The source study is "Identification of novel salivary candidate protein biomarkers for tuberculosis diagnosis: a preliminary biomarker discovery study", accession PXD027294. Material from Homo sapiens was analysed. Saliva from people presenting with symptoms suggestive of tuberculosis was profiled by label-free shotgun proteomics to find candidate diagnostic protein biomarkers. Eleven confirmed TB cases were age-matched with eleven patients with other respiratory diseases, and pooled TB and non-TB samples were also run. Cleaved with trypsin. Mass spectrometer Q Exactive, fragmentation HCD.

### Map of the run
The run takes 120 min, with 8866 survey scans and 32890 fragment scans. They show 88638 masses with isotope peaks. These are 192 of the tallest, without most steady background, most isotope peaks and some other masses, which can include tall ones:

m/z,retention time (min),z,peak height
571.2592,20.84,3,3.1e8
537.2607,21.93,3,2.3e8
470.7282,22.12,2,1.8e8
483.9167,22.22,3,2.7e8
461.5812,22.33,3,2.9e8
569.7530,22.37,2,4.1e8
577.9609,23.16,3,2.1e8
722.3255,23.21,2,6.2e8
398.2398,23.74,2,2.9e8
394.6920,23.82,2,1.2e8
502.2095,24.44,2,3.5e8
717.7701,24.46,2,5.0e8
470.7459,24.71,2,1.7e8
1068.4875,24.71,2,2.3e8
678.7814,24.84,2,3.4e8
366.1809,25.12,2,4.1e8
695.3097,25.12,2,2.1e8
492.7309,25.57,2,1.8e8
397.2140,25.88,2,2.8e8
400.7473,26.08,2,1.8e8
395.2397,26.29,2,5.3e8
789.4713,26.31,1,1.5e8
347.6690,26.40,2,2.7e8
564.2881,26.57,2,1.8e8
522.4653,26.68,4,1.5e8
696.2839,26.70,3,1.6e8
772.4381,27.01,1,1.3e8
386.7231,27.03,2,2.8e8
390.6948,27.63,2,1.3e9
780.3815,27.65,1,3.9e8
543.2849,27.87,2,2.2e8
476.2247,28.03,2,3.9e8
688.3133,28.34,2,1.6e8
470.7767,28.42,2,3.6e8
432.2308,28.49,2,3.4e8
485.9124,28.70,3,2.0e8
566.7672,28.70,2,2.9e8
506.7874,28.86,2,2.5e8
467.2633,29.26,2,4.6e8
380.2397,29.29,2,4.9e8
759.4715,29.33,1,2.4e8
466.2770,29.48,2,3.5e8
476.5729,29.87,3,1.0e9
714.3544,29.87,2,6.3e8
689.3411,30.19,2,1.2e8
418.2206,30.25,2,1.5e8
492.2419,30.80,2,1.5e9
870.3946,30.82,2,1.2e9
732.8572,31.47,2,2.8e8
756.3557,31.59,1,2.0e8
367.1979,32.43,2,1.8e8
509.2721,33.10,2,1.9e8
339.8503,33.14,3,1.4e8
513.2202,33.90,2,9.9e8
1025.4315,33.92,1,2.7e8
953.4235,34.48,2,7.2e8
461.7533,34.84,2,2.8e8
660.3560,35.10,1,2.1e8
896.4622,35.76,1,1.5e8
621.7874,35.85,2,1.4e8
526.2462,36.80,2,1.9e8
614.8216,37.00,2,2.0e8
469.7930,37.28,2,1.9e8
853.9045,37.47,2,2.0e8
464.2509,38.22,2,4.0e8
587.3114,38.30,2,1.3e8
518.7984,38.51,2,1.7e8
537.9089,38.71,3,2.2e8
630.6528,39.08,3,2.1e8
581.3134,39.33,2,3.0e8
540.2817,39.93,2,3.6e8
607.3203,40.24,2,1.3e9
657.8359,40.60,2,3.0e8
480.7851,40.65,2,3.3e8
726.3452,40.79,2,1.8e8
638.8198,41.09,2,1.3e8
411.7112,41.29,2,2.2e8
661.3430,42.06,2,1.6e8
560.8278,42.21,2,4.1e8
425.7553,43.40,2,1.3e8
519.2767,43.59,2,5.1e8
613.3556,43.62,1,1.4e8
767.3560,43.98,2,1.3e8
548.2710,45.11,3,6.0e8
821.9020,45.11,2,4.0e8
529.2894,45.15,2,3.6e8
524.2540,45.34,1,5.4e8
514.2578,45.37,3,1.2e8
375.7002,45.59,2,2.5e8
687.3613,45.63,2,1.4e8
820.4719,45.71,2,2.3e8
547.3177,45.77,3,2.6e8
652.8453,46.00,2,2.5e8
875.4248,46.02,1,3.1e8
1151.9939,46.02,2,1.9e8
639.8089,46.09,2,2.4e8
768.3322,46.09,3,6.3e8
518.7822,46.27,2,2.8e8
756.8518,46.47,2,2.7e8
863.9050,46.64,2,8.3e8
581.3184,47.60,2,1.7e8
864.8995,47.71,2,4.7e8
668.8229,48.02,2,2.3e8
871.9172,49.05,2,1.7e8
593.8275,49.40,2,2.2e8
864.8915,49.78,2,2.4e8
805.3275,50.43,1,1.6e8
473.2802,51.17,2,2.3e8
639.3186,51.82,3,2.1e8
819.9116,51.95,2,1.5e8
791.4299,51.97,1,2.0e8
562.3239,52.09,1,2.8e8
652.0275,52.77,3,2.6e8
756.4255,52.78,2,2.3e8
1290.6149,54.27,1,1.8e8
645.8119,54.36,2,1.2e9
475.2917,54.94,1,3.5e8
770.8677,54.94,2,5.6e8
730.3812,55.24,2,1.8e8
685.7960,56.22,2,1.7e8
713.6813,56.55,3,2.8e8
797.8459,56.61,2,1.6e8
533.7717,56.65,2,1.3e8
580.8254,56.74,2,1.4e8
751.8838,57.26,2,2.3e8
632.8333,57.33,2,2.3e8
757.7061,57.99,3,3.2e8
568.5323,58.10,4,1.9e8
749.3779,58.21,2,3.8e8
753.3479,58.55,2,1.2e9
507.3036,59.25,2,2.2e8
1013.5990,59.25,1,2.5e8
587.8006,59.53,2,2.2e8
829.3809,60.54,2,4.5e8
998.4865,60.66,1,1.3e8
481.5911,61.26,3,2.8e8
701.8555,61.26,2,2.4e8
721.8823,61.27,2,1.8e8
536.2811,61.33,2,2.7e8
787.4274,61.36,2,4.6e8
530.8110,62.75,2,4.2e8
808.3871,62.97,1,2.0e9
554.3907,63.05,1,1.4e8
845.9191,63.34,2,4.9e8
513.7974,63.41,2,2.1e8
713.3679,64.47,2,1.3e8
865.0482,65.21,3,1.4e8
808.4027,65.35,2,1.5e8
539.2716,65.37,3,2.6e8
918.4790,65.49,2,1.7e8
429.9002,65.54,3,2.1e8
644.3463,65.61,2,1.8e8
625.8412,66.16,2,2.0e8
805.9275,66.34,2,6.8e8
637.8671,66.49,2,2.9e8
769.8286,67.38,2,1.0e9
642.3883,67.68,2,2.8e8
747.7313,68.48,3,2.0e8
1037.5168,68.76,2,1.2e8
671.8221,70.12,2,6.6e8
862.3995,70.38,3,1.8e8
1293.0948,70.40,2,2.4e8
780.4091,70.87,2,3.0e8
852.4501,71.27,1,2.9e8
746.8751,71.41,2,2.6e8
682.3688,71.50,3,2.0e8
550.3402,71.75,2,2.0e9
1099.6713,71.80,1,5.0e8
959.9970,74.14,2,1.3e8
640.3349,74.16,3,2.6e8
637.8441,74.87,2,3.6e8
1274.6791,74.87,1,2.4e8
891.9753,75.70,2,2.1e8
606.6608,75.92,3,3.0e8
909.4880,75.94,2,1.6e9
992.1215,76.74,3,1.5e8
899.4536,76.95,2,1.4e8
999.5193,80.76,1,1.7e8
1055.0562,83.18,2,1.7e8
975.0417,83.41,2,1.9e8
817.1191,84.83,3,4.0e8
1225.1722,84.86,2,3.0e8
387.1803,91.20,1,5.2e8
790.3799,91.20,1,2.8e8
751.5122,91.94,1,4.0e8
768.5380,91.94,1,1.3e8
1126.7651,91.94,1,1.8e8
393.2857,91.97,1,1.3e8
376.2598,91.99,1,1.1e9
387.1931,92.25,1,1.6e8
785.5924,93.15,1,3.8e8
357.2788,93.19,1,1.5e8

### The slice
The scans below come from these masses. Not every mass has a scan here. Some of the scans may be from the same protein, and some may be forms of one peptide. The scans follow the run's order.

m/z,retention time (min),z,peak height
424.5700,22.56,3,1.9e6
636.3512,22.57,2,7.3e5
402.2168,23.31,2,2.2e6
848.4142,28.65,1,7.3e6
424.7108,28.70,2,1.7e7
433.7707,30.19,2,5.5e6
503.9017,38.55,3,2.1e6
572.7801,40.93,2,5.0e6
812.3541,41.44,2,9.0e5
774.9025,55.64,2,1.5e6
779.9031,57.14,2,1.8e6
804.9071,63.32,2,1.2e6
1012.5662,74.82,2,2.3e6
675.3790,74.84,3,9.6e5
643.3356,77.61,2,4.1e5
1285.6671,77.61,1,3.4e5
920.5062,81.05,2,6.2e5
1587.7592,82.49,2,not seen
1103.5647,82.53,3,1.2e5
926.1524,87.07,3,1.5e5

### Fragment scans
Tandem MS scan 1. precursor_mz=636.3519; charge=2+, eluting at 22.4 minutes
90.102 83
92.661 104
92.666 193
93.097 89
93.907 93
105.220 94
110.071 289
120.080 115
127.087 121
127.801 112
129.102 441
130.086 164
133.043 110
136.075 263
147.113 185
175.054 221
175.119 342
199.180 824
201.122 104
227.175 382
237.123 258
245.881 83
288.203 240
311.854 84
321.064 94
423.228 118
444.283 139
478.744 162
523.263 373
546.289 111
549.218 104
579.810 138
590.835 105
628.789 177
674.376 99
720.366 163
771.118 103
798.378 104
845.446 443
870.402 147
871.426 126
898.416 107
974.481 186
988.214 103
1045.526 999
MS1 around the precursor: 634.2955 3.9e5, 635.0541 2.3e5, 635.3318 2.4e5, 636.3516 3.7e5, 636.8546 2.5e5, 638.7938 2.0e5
Annotated peaks:
- 175.119: y1
- 288.203: y2
- 546.289: y4
- 674.376: y5
- 845.446: y7
- 423.228: y7++
- 974.481: y8
- 1045.526: y9
- 523.263: y9++
- 579.810: y10++
- 227.175: b2
- 478.744: y8-H2O++
- 199.180: a2
Rank 1: LIAEGNKEELR, 99%
Source protein: Phosphopentomutase (PGM2, Q96G03)

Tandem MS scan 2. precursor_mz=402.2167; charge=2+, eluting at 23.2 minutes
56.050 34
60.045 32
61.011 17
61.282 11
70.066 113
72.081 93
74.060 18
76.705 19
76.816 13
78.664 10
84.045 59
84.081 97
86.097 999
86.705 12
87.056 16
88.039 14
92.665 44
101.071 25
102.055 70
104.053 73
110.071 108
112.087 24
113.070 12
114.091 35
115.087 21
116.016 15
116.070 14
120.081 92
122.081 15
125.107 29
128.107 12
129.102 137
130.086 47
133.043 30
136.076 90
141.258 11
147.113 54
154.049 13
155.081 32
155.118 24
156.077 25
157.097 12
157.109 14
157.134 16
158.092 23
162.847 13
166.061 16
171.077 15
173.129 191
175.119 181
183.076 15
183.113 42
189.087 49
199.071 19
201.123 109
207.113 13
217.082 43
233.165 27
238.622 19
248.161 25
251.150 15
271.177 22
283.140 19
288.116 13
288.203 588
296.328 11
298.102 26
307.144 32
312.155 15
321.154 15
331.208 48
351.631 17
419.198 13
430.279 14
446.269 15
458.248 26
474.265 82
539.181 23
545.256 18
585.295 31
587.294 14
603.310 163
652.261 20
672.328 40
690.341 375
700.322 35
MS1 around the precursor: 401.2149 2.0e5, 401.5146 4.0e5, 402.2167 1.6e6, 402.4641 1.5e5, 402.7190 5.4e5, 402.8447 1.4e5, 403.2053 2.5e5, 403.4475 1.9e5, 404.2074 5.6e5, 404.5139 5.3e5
Annotated peaks:
- 175.119: y1
- 288.203: y2
- 474.265: y4
- 603.310: y5
- 690.341: y6
- 201.123: b2
- 157.109: y1-H2O
- 158.092: y1-NH3
- 271.177: y2-NH3
- 585.295: y5-H2O
- 672.328: y6-H2O
- 183.113: b2-H2O
- 312.155: b3-H2O
- 173.129: a2
- 189.087: internal-SE-CO
- 199.071: internal-SE-H2O
- 217.082: internal-SE
- 60.045: immonium S
- 84.045: immonium E-H2O
- 86.097: immonium L/I
- 88.039: immonium D
- 102.055: immonium E
- 112.087: immonium R-NH3
Rank 1: LSEADIR, 98%
Source protein: Thymidine phosphorylase (TYMP, P19971) (or a close relative)

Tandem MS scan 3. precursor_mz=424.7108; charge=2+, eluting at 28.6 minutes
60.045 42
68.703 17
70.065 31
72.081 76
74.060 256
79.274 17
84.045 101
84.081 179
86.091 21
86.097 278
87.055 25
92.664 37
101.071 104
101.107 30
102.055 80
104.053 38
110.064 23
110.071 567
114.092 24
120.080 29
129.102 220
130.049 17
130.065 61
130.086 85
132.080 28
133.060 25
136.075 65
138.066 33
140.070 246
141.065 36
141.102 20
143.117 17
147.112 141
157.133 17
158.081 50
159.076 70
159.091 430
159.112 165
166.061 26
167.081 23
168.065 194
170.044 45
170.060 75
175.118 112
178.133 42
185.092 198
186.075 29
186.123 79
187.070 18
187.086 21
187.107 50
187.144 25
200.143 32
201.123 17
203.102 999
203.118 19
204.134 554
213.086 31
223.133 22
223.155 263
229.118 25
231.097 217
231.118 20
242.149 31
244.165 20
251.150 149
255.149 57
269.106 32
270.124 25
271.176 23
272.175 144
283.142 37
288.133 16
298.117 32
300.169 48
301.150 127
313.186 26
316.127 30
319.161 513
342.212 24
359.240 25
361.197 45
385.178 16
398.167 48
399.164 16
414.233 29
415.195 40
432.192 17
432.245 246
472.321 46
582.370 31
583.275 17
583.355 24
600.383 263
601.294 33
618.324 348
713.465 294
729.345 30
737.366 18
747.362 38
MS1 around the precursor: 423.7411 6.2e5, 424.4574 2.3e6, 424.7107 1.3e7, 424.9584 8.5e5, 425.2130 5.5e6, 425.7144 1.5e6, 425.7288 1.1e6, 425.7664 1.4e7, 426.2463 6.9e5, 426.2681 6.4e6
Annotated peaks:
- 147.112: y1
- 204.134: y2
- 319.161: y3
- 432.245: y4
- 618.324: y5
- 747.362: y6
- 231.097: b2
- 129.102: y1-H2O
- 130.086: y1-NH3
- 186.123: y2-H2O
- 187.107: y2-NH3
- 301.150: y3-H2O
- 414.233: y4-H2O
- 601.294: y5-NH3
- 213.086: b2-H2O
- 399.164: b3-H2O
- 74.060: a1
- 203.102: a2
- 201.123: internal-LD-CO
- 229.118: internal-LD
- 272.175: internal-WL-CO
- 288.133: internal-EW-CO
- 298.117: internal-EW-H2O
- 300.169: internal-WL
- 316.127: internal-EW
- 415.195: internal-WLD
- 84.045: immonium E-H2O
- 84.081: immonium K-NH3
- 86.097: immonium L/I
- 101.107: immonium K
- 102.055: immonium E
- 159.091: immonium W
Rank 1: TEWLDGK, 99%
Source protein: Peptidyl-prolyl cis-trans isomerase A (PPIA, P62937) (or a close relative)

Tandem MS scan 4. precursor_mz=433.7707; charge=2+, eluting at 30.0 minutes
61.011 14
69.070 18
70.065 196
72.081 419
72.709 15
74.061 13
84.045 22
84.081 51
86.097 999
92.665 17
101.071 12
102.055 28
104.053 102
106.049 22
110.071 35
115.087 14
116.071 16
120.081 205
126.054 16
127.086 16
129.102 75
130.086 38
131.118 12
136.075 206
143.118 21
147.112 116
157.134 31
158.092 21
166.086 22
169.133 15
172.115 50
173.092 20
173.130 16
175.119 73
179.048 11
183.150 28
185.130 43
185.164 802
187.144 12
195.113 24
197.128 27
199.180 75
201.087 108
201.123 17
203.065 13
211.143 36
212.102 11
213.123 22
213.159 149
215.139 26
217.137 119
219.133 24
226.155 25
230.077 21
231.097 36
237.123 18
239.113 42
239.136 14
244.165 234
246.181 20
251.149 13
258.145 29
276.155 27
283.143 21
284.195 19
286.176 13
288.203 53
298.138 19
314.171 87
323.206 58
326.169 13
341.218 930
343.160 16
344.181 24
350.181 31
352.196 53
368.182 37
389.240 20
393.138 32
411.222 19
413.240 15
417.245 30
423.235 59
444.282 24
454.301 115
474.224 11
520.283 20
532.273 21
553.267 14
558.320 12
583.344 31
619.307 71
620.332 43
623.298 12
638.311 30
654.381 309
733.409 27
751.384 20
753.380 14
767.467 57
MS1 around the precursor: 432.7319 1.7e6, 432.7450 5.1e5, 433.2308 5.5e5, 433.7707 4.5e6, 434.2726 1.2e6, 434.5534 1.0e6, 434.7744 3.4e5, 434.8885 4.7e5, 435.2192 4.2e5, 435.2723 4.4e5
Annotated peaks:
- 147.112: y1
- 244.165: y2
- 341.218: y3
- 454.301: y4
- 583.344: y5
- 284.195: b3
- 413.240: b4
- 129.102: y1-H2O
- 130.086: y1-NH3
- 226.155: y2-H2O
- 323.206: y3-H2O
- 143.118: a2
- 70.065: immonium P
- 84.045: immonium E-H2O
- 84.081: immonium K-NH3
- 86.097: immonium L/I
- 102.055: immonium E
Rank 1: LGLEIPPK, 98%
Source protein: Phosphatidylserine decarboxylase proenzyme, mitochondrial (PISD, Q9UG56)
Another precursor seems to contribute: THLAPYSDELR (3+), giving y1 175.119, b2 239.113, y2 288.203, b3 352.196, y3 417.245, b4 423.235, b5 520.283, y4 532.273, y5 619.307

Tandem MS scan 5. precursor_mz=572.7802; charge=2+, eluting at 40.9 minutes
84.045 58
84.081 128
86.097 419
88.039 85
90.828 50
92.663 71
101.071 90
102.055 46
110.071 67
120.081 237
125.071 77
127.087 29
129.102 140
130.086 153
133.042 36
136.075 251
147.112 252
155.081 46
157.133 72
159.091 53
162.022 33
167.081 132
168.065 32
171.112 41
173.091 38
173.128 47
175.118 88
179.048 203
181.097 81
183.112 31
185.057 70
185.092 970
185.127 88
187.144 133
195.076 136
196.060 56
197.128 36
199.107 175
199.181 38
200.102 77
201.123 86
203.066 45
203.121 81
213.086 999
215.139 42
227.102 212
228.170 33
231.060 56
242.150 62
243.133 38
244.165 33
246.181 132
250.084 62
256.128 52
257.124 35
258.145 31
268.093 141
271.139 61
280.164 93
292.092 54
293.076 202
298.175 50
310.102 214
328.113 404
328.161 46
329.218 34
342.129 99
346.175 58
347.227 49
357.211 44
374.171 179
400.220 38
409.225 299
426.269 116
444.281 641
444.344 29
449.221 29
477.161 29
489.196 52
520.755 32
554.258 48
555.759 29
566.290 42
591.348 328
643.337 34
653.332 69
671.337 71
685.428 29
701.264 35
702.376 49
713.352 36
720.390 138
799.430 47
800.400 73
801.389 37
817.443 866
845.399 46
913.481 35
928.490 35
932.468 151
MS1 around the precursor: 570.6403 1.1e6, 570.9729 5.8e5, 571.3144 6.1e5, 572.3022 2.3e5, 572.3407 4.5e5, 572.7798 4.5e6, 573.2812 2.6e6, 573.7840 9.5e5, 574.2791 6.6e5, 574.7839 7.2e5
Annotated peaks:
- 147.112: y1
- 246.181: y2
- 347.227: y3
- 444.281: y4
- 591.348: y5
- 720.390: y6
- 817.443: y7
- 409.225: y7++
- 932.468: y8
- 213.086: b2
- 328.113: b3
- 129.102: y1-H2O
- 130.086: y1-NH3
- 228.170: y2-H2O
- 329.218: y3-H2O
- 426.269: y4-H2O
- 702.376: y6-H2O
- 799.430: y7-H2O
- 400.220: y7-H2O++
- 195.076: b2-H2O
- 310.102: b3-H2O
- 88.039: a1
- 185.092: a2
- 171.112: internal-PT-CO
- 173.128: internal-TV-CO
- 181.097: internal-PT-H2O
- 183.112: internal-TV-H2O
- 199.107: internal-PT
- 201.123: internal-TV
- 227.102: internal-PE
- 280.164: internal-PTV-H2O
- 298.175: internal-PTV
- 342.129: internal-DPE
- 346.175: internal-FPT
- 374.171: internal-PEF
- 489.196: internal-DPEF
- 671.337: internal-PEFPTV
- 84.045: immonium E-H2O
- 84.081: immonium K-NH3
- 102.055: immonium E
- 120.081: immonium F
Rank 1: DPDPEFPTVK, 99%
Source protein: Phosphopentomutase (PGM2, Q96G03)

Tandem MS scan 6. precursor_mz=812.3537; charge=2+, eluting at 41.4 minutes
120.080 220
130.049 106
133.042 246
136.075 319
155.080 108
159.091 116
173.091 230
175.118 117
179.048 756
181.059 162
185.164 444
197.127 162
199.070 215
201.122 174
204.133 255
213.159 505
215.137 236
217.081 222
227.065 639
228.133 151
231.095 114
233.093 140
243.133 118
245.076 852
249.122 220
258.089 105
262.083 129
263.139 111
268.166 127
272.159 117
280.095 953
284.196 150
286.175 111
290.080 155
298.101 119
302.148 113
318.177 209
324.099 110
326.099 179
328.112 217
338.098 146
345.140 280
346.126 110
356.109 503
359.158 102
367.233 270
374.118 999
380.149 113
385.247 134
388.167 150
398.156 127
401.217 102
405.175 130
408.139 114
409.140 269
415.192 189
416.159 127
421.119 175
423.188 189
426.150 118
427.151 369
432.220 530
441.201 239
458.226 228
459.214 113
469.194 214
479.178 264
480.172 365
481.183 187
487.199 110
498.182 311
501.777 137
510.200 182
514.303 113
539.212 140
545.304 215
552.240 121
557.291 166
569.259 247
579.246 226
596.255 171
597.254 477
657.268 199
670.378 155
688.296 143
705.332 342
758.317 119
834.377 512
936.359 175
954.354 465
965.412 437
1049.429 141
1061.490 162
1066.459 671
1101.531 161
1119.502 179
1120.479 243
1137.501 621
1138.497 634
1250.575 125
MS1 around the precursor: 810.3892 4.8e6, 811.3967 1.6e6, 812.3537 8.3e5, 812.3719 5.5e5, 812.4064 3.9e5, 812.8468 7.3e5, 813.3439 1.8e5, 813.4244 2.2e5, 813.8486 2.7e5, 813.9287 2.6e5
Annotated peaks:
- 204.133: y2
- 318.177: y3
- 432.220: y4
- 545.304: y5
- 705.332: y6
- 834.377: y7
- 965.412: y8
- 1066.459: y9
- 1137.501: y10
- 569.259: y10++
- 1250.575: y11
- 245.076: b2
- 374.118: b3
- 487.199: b4
- 415.192: y4-NH3
- 688.296: y6-NH3
- 1049.429: y9-NH3
- 1119.502: y10-H2O
- 1120.479: y10-NH3
- 227.065: b2-H2O
- 356.109: b3-H2O
- 469.194: b4-H2O
- 217.081: a2
- 346.126: a3
- 268.166: internal-IAT-H2O
- 286.175: internal-IAT
- 388.167: internal-C(cam)IN
- 421.119: internal-MEC(cam)
- 133.042: immonium C(cam)
- 1138.497: y10 iso1
Rank 1: EDEIATMEC(cam)INNGK, 99%
Source protein: 4-trimethylaminobutyraldehyde dehydrogenase (ALDH9A1, P49189)

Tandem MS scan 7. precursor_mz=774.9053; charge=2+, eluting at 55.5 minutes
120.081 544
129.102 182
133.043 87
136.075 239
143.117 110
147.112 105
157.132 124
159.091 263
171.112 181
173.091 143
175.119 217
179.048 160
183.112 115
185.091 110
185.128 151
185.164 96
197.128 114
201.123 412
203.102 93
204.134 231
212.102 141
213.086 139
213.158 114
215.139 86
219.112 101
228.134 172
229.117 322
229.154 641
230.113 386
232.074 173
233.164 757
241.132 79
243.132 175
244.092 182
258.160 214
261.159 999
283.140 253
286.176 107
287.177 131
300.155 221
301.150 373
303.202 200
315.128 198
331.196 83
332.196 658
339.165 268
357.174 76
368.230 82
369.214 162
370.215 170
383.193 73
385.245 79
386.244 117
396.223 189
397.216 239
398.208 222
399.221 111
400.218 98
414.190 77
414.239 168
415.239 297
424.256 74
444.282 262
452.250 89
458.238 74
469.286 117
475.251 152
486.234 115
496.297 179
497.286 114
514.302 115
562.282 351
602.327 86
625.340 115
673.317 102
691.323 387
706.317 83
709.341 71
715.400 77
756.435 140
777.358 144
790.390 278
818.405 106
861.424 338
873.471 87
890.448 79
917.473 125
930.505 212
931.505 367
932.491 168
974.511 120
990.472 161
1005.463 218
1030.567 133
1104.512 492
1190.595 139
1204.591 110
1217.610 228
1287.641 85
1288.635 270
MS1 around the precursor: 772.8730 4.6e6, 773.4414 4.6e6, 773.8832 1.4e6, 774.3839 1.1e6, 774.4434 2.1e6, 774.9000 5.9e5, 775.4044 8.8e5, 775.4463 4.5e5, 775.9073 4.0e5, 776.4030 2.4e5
Annotated peaks:
- 147.112: y1
- 204.134: y2
- 303.202: y3
- 475.251: y5
- 562.282: y6
- 691.323: y7
- 790.390: y8
- 861.424: y9
- 990.472: y10
- 1104.512: y11
- 1217.610: y12
- 1288.635: y13
- 261.159: b2
- 332.196: b3
- 129.102: y1-H2O
- 286.176: y3-NH3
- 400.218: y4-H2O
- 673.317: y7-H2O
- 233.164: a2
- 300.155: internal-EAV
- 315.128: internal-NEA
- 339.165: internal-INE-H2O
- 357.174: internal-INE
- 120.081: immonium F
Rank 1: IFAINEAVESGDVGK, 90%
Source protein: Ras GTPase-activating-like protein IQGAP1 (IQGAP1, P46940)

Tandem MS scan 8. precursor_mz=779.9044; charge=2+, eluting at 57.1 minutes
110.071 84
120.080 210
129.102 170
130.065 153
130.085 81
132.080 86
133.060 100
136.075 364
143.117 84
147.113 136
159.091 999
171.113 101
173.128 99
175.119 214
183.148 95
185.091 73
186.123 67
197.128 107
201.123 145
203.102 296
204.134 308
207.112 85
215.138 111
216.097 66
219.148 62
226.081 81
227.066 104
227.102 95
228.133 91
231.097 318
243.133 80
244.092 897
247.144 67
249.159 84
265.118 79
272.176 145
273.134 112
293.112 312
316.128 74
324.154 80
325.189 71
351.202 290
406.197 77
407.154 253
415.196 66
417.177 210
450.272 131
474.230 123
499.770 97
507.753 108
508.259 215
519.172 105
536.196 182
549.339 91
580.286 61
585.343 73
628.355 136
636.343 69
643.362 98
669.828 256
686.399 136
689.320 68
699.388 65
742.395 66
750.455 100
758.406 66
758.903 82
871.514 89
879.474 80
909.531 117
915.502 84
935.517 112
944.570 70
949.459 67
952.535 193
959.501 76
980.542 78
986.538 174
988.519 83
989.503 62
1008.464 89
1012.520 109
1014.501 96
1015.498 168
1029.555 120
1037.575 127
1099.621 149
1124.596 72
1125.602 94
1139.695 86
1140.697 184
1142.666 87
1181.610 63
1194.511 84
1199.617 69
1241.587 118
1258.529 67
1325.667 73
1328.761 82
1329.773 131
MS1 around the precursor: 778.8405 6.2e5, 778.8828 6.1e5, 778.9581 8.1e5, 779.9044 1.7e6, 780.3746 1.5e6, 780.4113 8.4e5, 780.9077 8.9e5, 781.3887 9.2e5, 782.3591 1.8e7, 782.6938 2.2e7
Annotated peaks:
- 147.113: y1
- 204.134: y2
- 351.202: y3
- 450.272: y4
- 549.339: y5
- 686.399: y6
- 1029.555: y9
- 231.097: b2
- 417.177: b3
- 129.102: y1-H2O
- 130.085: y1-NH3
- 186.123: y2-H2O
- 1012.520: y9-NH3
- 1125.602: y10-NH3
- 669.828: b11-NH3++
- 203.102: a2
- 415.196: internal-WLD
- 110.071: immonium H
- 120.080: immonium F
- 159.091: immonium W
Rank 1: TEWLDGK(carb)HVVFGK, 45%; (carb)-TEWLDGKHVVFGK, 25%
The site of the modification is ambiguous.
Source protein: Peptidyl-prolyl cis-trans isomerase A (PPIA, P62937), if the peptide is right

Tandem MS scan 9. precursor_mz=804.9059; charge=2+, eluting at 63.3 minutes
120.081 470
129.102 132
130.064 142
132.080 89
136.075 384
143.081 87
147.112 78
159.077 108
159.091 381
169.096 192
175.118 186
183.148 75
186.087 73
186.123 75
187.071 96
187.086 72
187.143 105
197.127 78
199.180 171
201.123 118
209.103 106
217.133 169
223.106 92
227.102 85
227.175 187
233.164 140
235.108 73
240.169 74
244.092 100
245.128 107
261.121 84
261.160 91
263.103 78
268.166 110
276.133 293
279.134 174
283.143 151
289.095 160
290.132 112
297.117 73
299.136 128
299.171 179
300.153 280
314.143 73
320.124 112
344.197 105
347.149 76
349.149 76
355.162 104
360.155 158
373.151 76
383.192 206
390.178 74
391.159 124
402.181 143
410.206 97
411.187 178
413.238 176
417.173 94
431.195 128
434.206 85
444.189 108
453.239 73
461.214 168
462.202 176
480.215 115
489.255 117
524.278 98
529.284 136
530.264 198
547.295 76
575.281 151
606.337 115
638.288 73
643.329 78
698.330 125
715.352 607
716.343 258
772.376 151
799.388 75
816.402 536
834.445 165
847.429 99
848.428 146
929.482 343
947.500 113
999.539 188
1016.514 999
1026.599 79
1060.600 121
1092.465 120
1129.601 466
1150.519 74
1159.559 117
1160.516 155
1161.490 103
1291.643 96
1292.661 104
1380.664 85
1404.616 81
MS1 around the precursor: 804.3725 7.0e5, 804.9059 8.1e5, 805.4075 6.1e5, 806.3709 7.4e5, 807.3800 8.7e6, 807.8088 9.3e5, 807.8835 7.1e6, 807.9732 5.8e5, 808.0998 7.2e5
Annotated peaks:
- 175.118: y1
- 489.255: y3
- 715.352: y5
- 816.402: y6
- 929.482: y7
- 1016.514: y8
- 1129.601: y9
- 1292.661: y10
- 143.081: b2
- 480.215: b5
- 698.330: y5-NH3
- 299.136: b4-H2O
- 462.202: b5-H2O
- 575.281: b6-H2O
- 355.162: internal-PEQ
- 444.189: internal-EQW
- 136.075: immonium Y
- 159.091: immonium W
Rank 1: AASSYLSLTPEQWR, 99%
Source protein: Immunoglobulin lambda-like polypeptide 1 (IGLL1, P15814)

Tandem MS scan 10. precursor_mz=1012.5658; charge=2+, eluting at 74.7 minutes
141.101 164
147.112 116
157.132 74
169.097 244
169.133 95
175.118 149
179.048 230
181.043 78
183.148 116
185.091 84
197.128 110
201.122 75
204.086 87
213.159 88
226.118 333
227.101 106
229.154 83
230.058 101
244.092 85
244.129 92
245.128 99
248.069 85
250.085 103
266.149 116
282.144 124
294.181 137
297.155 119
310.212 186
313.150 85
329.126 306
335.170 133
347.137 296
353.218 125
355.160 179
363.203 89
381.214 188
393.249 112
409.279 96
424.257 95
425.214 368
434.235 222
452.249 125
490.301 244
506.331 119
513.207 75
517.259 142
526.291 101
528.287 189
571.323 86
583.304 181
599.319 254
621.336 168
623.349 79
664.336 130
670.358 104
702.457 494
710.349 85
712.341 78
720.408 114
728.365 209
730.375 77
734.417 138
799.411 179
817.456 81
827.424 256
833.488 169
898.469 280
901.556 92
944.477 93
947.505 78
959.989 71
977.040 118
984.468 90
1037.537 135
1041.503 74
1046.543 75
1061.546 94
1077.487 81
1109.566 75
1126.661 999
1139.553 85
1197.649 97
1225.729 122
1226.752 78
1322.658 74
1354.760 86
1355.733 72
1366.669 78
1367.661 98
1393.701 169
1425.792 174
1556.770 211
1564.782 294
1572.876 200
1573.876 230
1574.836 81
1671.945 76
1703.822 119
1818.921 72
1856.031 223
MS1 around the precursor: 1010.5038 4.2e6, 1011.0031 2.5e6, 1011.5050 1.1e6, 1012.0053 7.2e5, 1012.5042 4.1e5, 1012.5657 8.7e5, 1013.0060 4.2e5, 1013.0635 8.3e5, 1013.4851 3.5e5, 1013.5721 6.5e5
Annotated peaks:
- 147.112: y1
- 294.181: y2
- 393.249: y3
- 506.331: y4
- 702.457: y6
- 901.556: y8
- 1126.661: y10
- 1225.729: y11
- 1354.760: y12
- 1425.792: y13
- 1572.876: y14
- 1671.945: y15
- 1856.031: y17
- 977.040: y18++
- 169.097: b2
- 266.149: b3
- 452.249: b5
- 599.319: b6
- 670.358: b7
- 799.411: b8
- 898.469: b9
- 1322.658: b13
- 335.170: b4-H2O
- 434.235: b5-H2O
- 141.101: a2
- 424.257: a5
- 571.323: a6
- 282.144: internal-PPS
- 297.155: internal-PQA
- 310.212: internal-PVL
- 381.214: internal-PPSV
- 409.279: internal-PVLV
- 425.214: internal-PQAQ
- 621.336: internal-PQAQPV
- 1573.876: y14 iso1
Rank 1: APPSVFAEVPQAQPVLVFK, 99%
Source protein: Aspartate aminotransferase, cytoplasmic (GOT1, P17174)

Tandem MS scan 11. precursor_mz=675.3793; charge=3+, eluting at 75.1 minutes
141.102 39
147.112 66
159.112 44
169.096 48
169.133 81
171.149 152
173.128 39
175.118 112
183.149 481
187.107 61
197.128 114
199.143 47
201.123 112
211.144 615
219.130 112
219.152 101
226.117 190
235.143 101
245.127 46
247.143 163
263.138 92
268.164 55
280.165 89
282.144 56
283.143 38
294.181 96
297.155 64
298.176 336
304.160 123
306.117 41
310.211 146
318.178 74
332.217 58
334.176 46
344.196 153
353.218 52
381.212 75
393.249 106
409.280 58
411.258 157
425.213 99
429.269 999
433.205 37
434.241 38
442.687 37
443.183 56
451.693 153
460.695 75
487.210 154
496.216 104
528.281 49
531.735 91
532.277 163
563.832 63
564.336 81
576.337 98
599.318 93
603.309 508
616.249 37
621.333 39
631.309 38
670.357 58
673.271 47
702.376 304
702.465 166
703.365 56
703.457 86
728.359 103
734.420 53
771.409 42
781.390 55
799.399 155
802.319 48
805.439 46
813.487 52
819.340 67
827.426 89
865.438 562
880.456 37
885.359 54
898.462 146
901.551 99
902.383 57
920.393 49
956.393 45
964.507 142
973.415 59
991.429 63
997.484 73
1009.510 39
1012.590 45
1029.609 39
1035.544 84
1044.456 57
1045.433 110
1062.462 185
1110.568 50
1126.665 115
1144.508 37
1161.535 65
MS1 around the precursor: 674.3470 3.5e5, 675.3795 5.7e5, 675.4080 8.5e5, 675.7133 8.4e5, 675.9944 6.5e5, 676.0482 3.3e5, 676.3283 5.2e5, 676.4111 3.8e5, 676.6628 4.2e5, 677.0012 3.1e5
Same neutral mass as scan 10, at another charge and at about the same time. Recurring here: that scan's b8, b9, y1, y2, y3, y6, y8 and y10.
Annotated peaks:
- 147.112: y1
- 294.181: y2
- 393.249: y3
- 197.128: y3++
- 702.465: y6
- 901.551: y8
- 1029.609: y9
- 1126.665: y10
- 563.832: y10++
- 169.096: b2
- 599.318: b6
- 670.357: b7
- 799.399: b8
- 898.462: b9
- 813.487: y7-NH3
- 1012.590: y9-NH3
- 434.241: b5-H2O
- 781.390: b8-H2O
- 880.456: b9-H2O
- 141.102: a2
- 564.336: y10++ iso1
Rank 1: APPSVFAEVPQAQPVLVFK, 90%
Source protein: Aspartate aminotransferase, cytoplasmic (GOT1, P17174)

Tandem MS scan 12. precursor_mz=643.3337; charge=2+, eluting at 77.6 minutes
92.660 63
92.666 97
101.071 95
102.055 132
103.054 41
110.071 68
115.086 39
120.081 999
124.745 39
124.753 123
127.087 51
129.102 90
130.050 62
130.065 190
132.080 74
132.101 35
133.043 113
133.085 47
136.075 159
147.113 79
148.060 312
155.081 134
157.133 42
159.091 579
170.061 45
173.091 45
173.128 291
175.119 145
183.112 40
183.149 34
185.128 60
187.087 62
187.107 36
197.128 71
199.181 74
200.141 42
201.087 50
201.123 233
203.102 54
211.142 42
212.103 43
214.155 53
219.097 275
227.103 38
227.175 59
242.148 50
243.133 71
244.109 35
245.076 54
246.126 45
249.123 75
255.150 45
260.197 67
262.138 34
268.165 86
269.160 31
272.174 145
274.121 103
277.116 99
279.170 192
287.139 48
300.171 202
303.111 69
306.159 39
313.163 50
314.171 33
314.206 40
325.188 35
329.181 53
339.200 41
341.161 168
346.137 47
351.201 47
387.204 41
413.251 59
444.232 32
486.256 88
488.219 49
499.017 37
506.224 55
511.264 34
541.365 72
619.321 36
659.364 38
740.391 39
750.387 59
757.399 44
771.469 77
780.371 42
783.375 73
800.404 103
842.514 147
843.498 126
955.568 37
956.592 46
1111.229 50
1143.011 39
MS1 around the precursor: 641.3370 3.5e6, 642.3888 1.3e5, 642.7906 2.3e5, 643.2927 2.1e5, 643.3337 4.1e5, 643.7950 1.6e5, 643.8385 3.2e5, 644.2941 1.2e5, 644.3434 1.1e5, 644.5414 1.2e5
Annotated peaks:
- 148.060: y1
- 219.097: y2
- 486.256: y5
- 300.171: b2
- 413.251: b3
- 800.404: b6
- 130.050: y1-H2O
- 201.087: y2-H2O
- 314.171: y3-H2O
- 783.375: b6-NH3
- 272.174: a2
- 242.148: internal-GLA
- 268.165: internal-PGL
- 339.200: internal-PGLA
- 387.204: internal-LLC(cam)
- 102.055: immonium E
- 133.043: immonium C(cam)
- 159.091: immonium W
Rank 1: WLLLC(cam)NPGLAE, 99%
Source protein: Glycogen phosphorylase, liver form (PYGL, P06737)

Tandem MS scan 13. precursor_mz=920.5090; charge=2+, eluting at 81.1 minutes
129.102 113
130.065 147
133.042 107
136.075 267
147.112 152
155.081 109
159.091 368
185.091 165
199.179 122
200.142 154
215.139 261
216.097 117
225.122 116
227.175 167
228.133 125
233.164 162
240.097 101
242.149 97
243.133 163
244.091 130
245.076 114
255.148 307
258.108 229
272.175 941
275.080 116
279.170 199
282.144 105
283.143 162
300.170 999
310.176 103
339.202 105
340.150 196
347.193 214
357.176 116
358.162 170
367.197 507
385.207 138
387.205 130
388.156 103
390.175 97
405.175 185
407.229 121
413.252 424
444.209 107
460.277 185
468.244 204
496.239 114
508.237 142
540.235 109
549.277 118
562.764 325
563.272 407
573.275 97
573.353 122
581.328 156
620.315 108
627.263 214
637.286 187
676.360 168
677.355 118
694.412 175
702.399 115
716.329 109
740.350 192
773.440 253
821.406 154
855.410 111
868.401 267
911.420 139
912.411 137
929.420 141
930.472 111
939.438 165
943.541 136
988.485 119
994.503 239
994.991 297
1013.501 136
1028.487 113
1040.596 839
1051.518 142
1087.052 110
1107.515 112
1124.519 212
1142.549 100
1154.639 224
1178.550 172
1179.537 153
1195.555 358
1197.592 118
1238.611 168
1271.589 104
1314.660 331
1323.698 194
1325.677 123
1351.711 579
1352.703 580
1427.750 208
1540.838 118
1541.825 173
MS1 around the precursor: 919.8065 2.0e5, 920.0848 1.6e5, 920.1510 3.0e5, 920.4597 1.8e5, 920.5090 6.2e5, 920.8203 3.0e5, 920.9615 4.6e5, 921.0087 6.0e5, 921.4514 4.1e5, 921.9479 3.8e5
Against scan 12, the neutral mass is about 554.35 Da heavier. Recurring here: that scan's b2 and b3. Moved by the same mass: that scan's y1 to 702.399 (y6 here), y2 to 773.440 (y7 here), y5 to 1040.596 (y10 here).
Annotated peaks:
- 147.112: y1
- 347.193: y3
- 460.277: y4
- 573.353: y5
- 702.399: y6
- 773.440: y7
- 943.541: y9
- 1040.596: y10
- 1154.639: y11
- 1314.660: y12
- 1427.750: y13
- 1540.838: y14
- 300.170: b2
- 413.252: b3
- 129.102: y1-H2O
- 272.175: a2
- 242.149: internal-GLA
- 339.202: internal-PGLA
- 387.205: internal-LLC(cam)
- 468.244: internal-PGLAE
- 581.328: internal-PGLAEL
- 133.042: immonium C(cam)
- 159.091: immonium W
Rank 1: WLLLC(cam)NPGLAELIAEK, 99%
Source protein: Glycogen phosphorylase, liver form (PYGL, P06737)

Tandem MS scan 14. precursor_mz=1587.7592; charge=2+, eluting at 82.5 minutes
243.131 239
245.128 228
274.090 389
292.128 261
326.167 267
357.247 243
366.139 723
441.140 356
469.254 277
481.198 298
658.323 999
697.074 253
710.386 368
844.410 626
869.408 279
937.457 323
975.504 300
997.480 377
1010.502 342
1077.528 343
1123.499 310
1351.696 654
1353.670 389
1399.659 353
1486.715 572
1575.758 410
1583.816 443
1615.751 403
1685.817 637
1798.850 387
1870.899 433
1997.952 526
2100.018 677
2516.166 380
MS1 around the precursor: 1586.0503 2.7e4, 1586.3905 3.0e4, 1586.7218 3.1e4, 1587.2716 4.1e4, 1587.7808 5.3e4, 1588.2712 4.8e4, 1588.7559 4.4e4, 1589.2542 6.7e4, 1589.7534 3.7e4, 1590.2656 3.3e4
Annotated peaks:
- 658.323: y5
- 844.410: y6
- 1399.659: y11
- 1486.715: y12
- 1615.751: y13
- 1870.899: y16
- 2100.018: y18
Rank 1: GMDLEETSVLTQALAQ(deam)SGQQLEWPEAWR, 80%; GMDLEETSVLTQ(deam)ALAQSGQQLEWPEAWR, 5%
The site of the modification is ambiguous.
Source protein: Thymidine phosphorylase (TYMP, P19971)

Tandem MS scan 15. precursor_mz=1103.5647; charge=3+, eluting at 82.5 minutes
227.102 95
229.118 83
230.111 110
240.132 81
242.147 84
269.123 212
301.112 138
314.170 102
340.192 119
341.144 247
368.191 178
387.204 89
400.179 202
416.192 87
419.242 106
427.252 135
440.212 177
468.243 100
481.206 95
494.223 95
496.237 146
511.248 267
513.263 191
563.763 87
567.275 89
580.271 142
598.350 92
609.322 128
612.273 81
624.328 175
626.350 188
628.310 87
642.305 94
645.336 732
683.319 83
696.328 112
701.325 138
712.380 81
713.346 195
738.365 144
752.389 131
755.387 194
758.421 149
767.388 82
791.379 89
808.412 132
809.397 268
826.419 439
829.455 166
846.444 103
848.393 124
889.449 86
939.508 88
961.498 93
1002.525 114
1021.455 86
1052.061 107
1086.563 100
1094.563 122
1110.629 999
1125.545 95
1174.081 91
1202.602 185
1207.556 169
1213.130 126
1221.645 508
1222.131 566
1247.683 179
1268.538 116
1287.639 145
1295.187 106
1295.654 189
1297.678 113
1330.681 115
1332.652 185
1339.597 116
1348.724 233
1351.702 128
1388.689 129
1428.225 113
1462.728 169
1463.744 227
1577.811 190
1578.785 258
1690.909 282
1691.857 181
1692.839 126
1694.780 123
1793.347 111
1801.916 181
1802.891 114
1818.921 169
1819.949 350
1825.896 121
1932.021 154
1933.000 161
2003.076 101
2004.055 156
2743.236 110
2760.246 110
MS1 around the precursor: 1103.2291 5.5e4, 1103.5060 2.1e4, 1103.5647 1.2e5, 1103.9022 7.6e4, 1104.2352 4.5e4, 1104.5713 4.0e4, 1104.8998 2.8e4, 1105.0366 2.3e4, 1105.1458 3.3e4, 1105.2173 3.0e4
Annotated peaks:
- 419.242: y3
- 645.336: y5
- 758.421: y6
- 829.455: y7
- 1110.629: y10
- 1247.683: y11
- 1348.724: y12
- 1463.744: y13
- 1578.785: y14
- 1691.857: y15
- 846.444: y15++
- 1819.949: y16
- 1933.000: y17
- 2004.055: y18
- 1002.525: y18++
- 1052.061: y19++
- 1222.131: y22++
- 1295.654: y23++
- 1388.689: y25++
- 1332.652: b26++
- 628.310: y5-NH3
- 314.170: y5-H2O++
- 1801.916: y16-H2O
- 1802.891: y16-NH3
- 1213.130: y22-H2O++
- 269.123: b4-H2O
- 368.191: b5-H2O
- 701.325: b8-H2O
- 848.393: b9-H2O
- 230.111: internal-AGT
- 341.144: internal-PDQ
- 440.212: internal-PDQV
- 481.206: internal-FDAF
- 511.248: internal-PDQVA
- 624.328: internal-PDQVAI
Rank 1: GAGTVFDAFPDQVAIQLN(deam)DTHPALAIPELMR, 98%
Source protein: Glycogen phosphorylase, liver form (PYGL, P06737)

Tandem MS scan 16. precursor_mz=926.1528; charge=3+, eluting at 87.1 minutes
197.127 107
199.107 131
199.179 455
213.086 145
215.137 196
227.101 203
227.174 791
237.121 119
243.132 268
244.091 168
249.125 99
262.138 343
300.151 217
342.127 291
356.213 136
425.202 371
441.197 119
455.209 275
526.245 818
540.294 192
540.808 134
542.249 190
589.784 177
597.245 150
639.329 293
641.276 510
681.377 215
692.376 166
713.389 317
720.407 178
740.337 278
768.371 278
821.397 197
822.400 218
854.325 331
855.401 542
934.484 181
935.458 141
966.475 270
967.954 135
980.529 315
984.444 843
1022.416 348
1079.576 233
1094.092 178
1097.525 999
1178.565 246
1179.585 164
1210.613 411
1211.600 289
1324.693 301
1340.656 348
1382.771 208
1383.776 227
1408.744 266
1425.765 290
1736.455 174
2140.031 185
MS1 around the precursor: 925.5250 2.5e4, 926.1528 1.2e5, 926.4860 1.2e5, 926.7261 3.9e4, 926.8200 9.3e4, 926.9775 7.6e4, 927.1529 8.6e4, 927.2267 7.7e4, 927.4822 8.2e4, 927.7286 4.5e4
Annotated peaks:
- 262.138: y2
- 425.202: y3
- 526.245: y4
- 639.329: y5
- 768.371: y6
- 855.401: y7
- 984.444: y8
- 1097.525: y9
- 1210.613: y10
- 227.174: b2
- 681.377: b6
- 980.529: b9
- 1079.576: b10
- 1324.693: b13
- 199.179: a2
- 197.127: internal-IT-H2O
- 213.086: internal-PD
- 215.137: internal-IT
- 243.132: internal-EI
- 300.151: internal-IAD
- 342.127: internal-PDE
- 356.213: internal-LEL
- 455.209: internal-LPDE
- 641.276: internal-PDEIAD
Rank 1: LLLPDEIADVSTGLELLESEITYDK, 99%
Source protein: Plasminogen activator inhibitor 2 (SERPINB2, P05120)

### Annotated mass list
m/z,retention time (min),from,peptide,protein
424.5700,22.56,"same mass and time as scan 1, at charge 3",LIAEGNKEELR,PGM2
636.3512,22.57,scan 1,LIAEGNKEELR,PGM2
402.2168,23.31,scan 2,LSEADIR,TYMP (or a close relative)
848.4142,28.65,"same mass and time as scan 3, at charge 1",TEWLDGK,PPIA (or a close relative)
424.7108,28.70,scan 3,TEWLDGK,PPIA (or a close relative)
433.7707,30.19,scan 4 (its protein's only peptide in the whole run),LGLEIPPK,PISD (rests on one peptide)
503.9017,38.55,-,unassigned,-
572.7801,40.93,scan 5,DPDPEFPTVK,PGM2
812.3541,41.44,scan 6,EDEIATMEC(cam)INNGK,ALDH9A1
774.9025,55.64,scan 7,IFAINEAVESGDVGK,IQGAP1
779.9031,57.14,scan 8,TEWLDGK(carb)HVVFGK (only a guess),"PPIA, if the peptide is right"
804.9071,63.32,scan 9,AASSYLSLTPEQWR,IGLL1
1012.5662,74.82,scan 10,APPSVFAEVPQAQPVLVFK,GOT1
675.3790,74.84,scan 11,APPSVFAEVPQAQPVLVFK,GOT1
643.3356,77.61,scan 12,WLLLC(cam)NPGLAE,PYGL
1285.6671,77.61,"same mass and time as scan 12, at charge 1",WLLLC(cam)NPGLAE,PYGL
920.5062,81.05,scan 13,WLLLC(cam)NPGLAELIAEK,PYGL
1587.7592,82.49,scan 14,GMDLEETSVLTQALAQ(deam)SGQQLEWPEAWR (site uncertain),TYMP
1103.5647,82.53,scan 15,GAGTVFDAFPDQVAIQLN(deam)DTHPALAIPELMR,PYGL
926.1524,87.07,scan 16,LLLPDEIADVSTGLELLESEITYDK,SERPINB2

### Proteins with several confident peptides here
- Scans 1 and 5: 2 peptides of Phosphopentomutase (PGM2, Q96G03). These scans cover residues 38-48 and 283-292 of its 612 residues.
- Scans 2 and 14: 2 peptides of Thymidine phosphorylase (TYMP, P19971). These scans cover residues 49-55 and 82-109 of its 482 residues. 1 of the peptides could also come from a close relative.
- Scans 12, 13 and 15: 3 peptides of Glycogen phosphorylase, liver form (PYGL, P06737). These scans cover residues 322-352 and 492-507 of its 847 residues.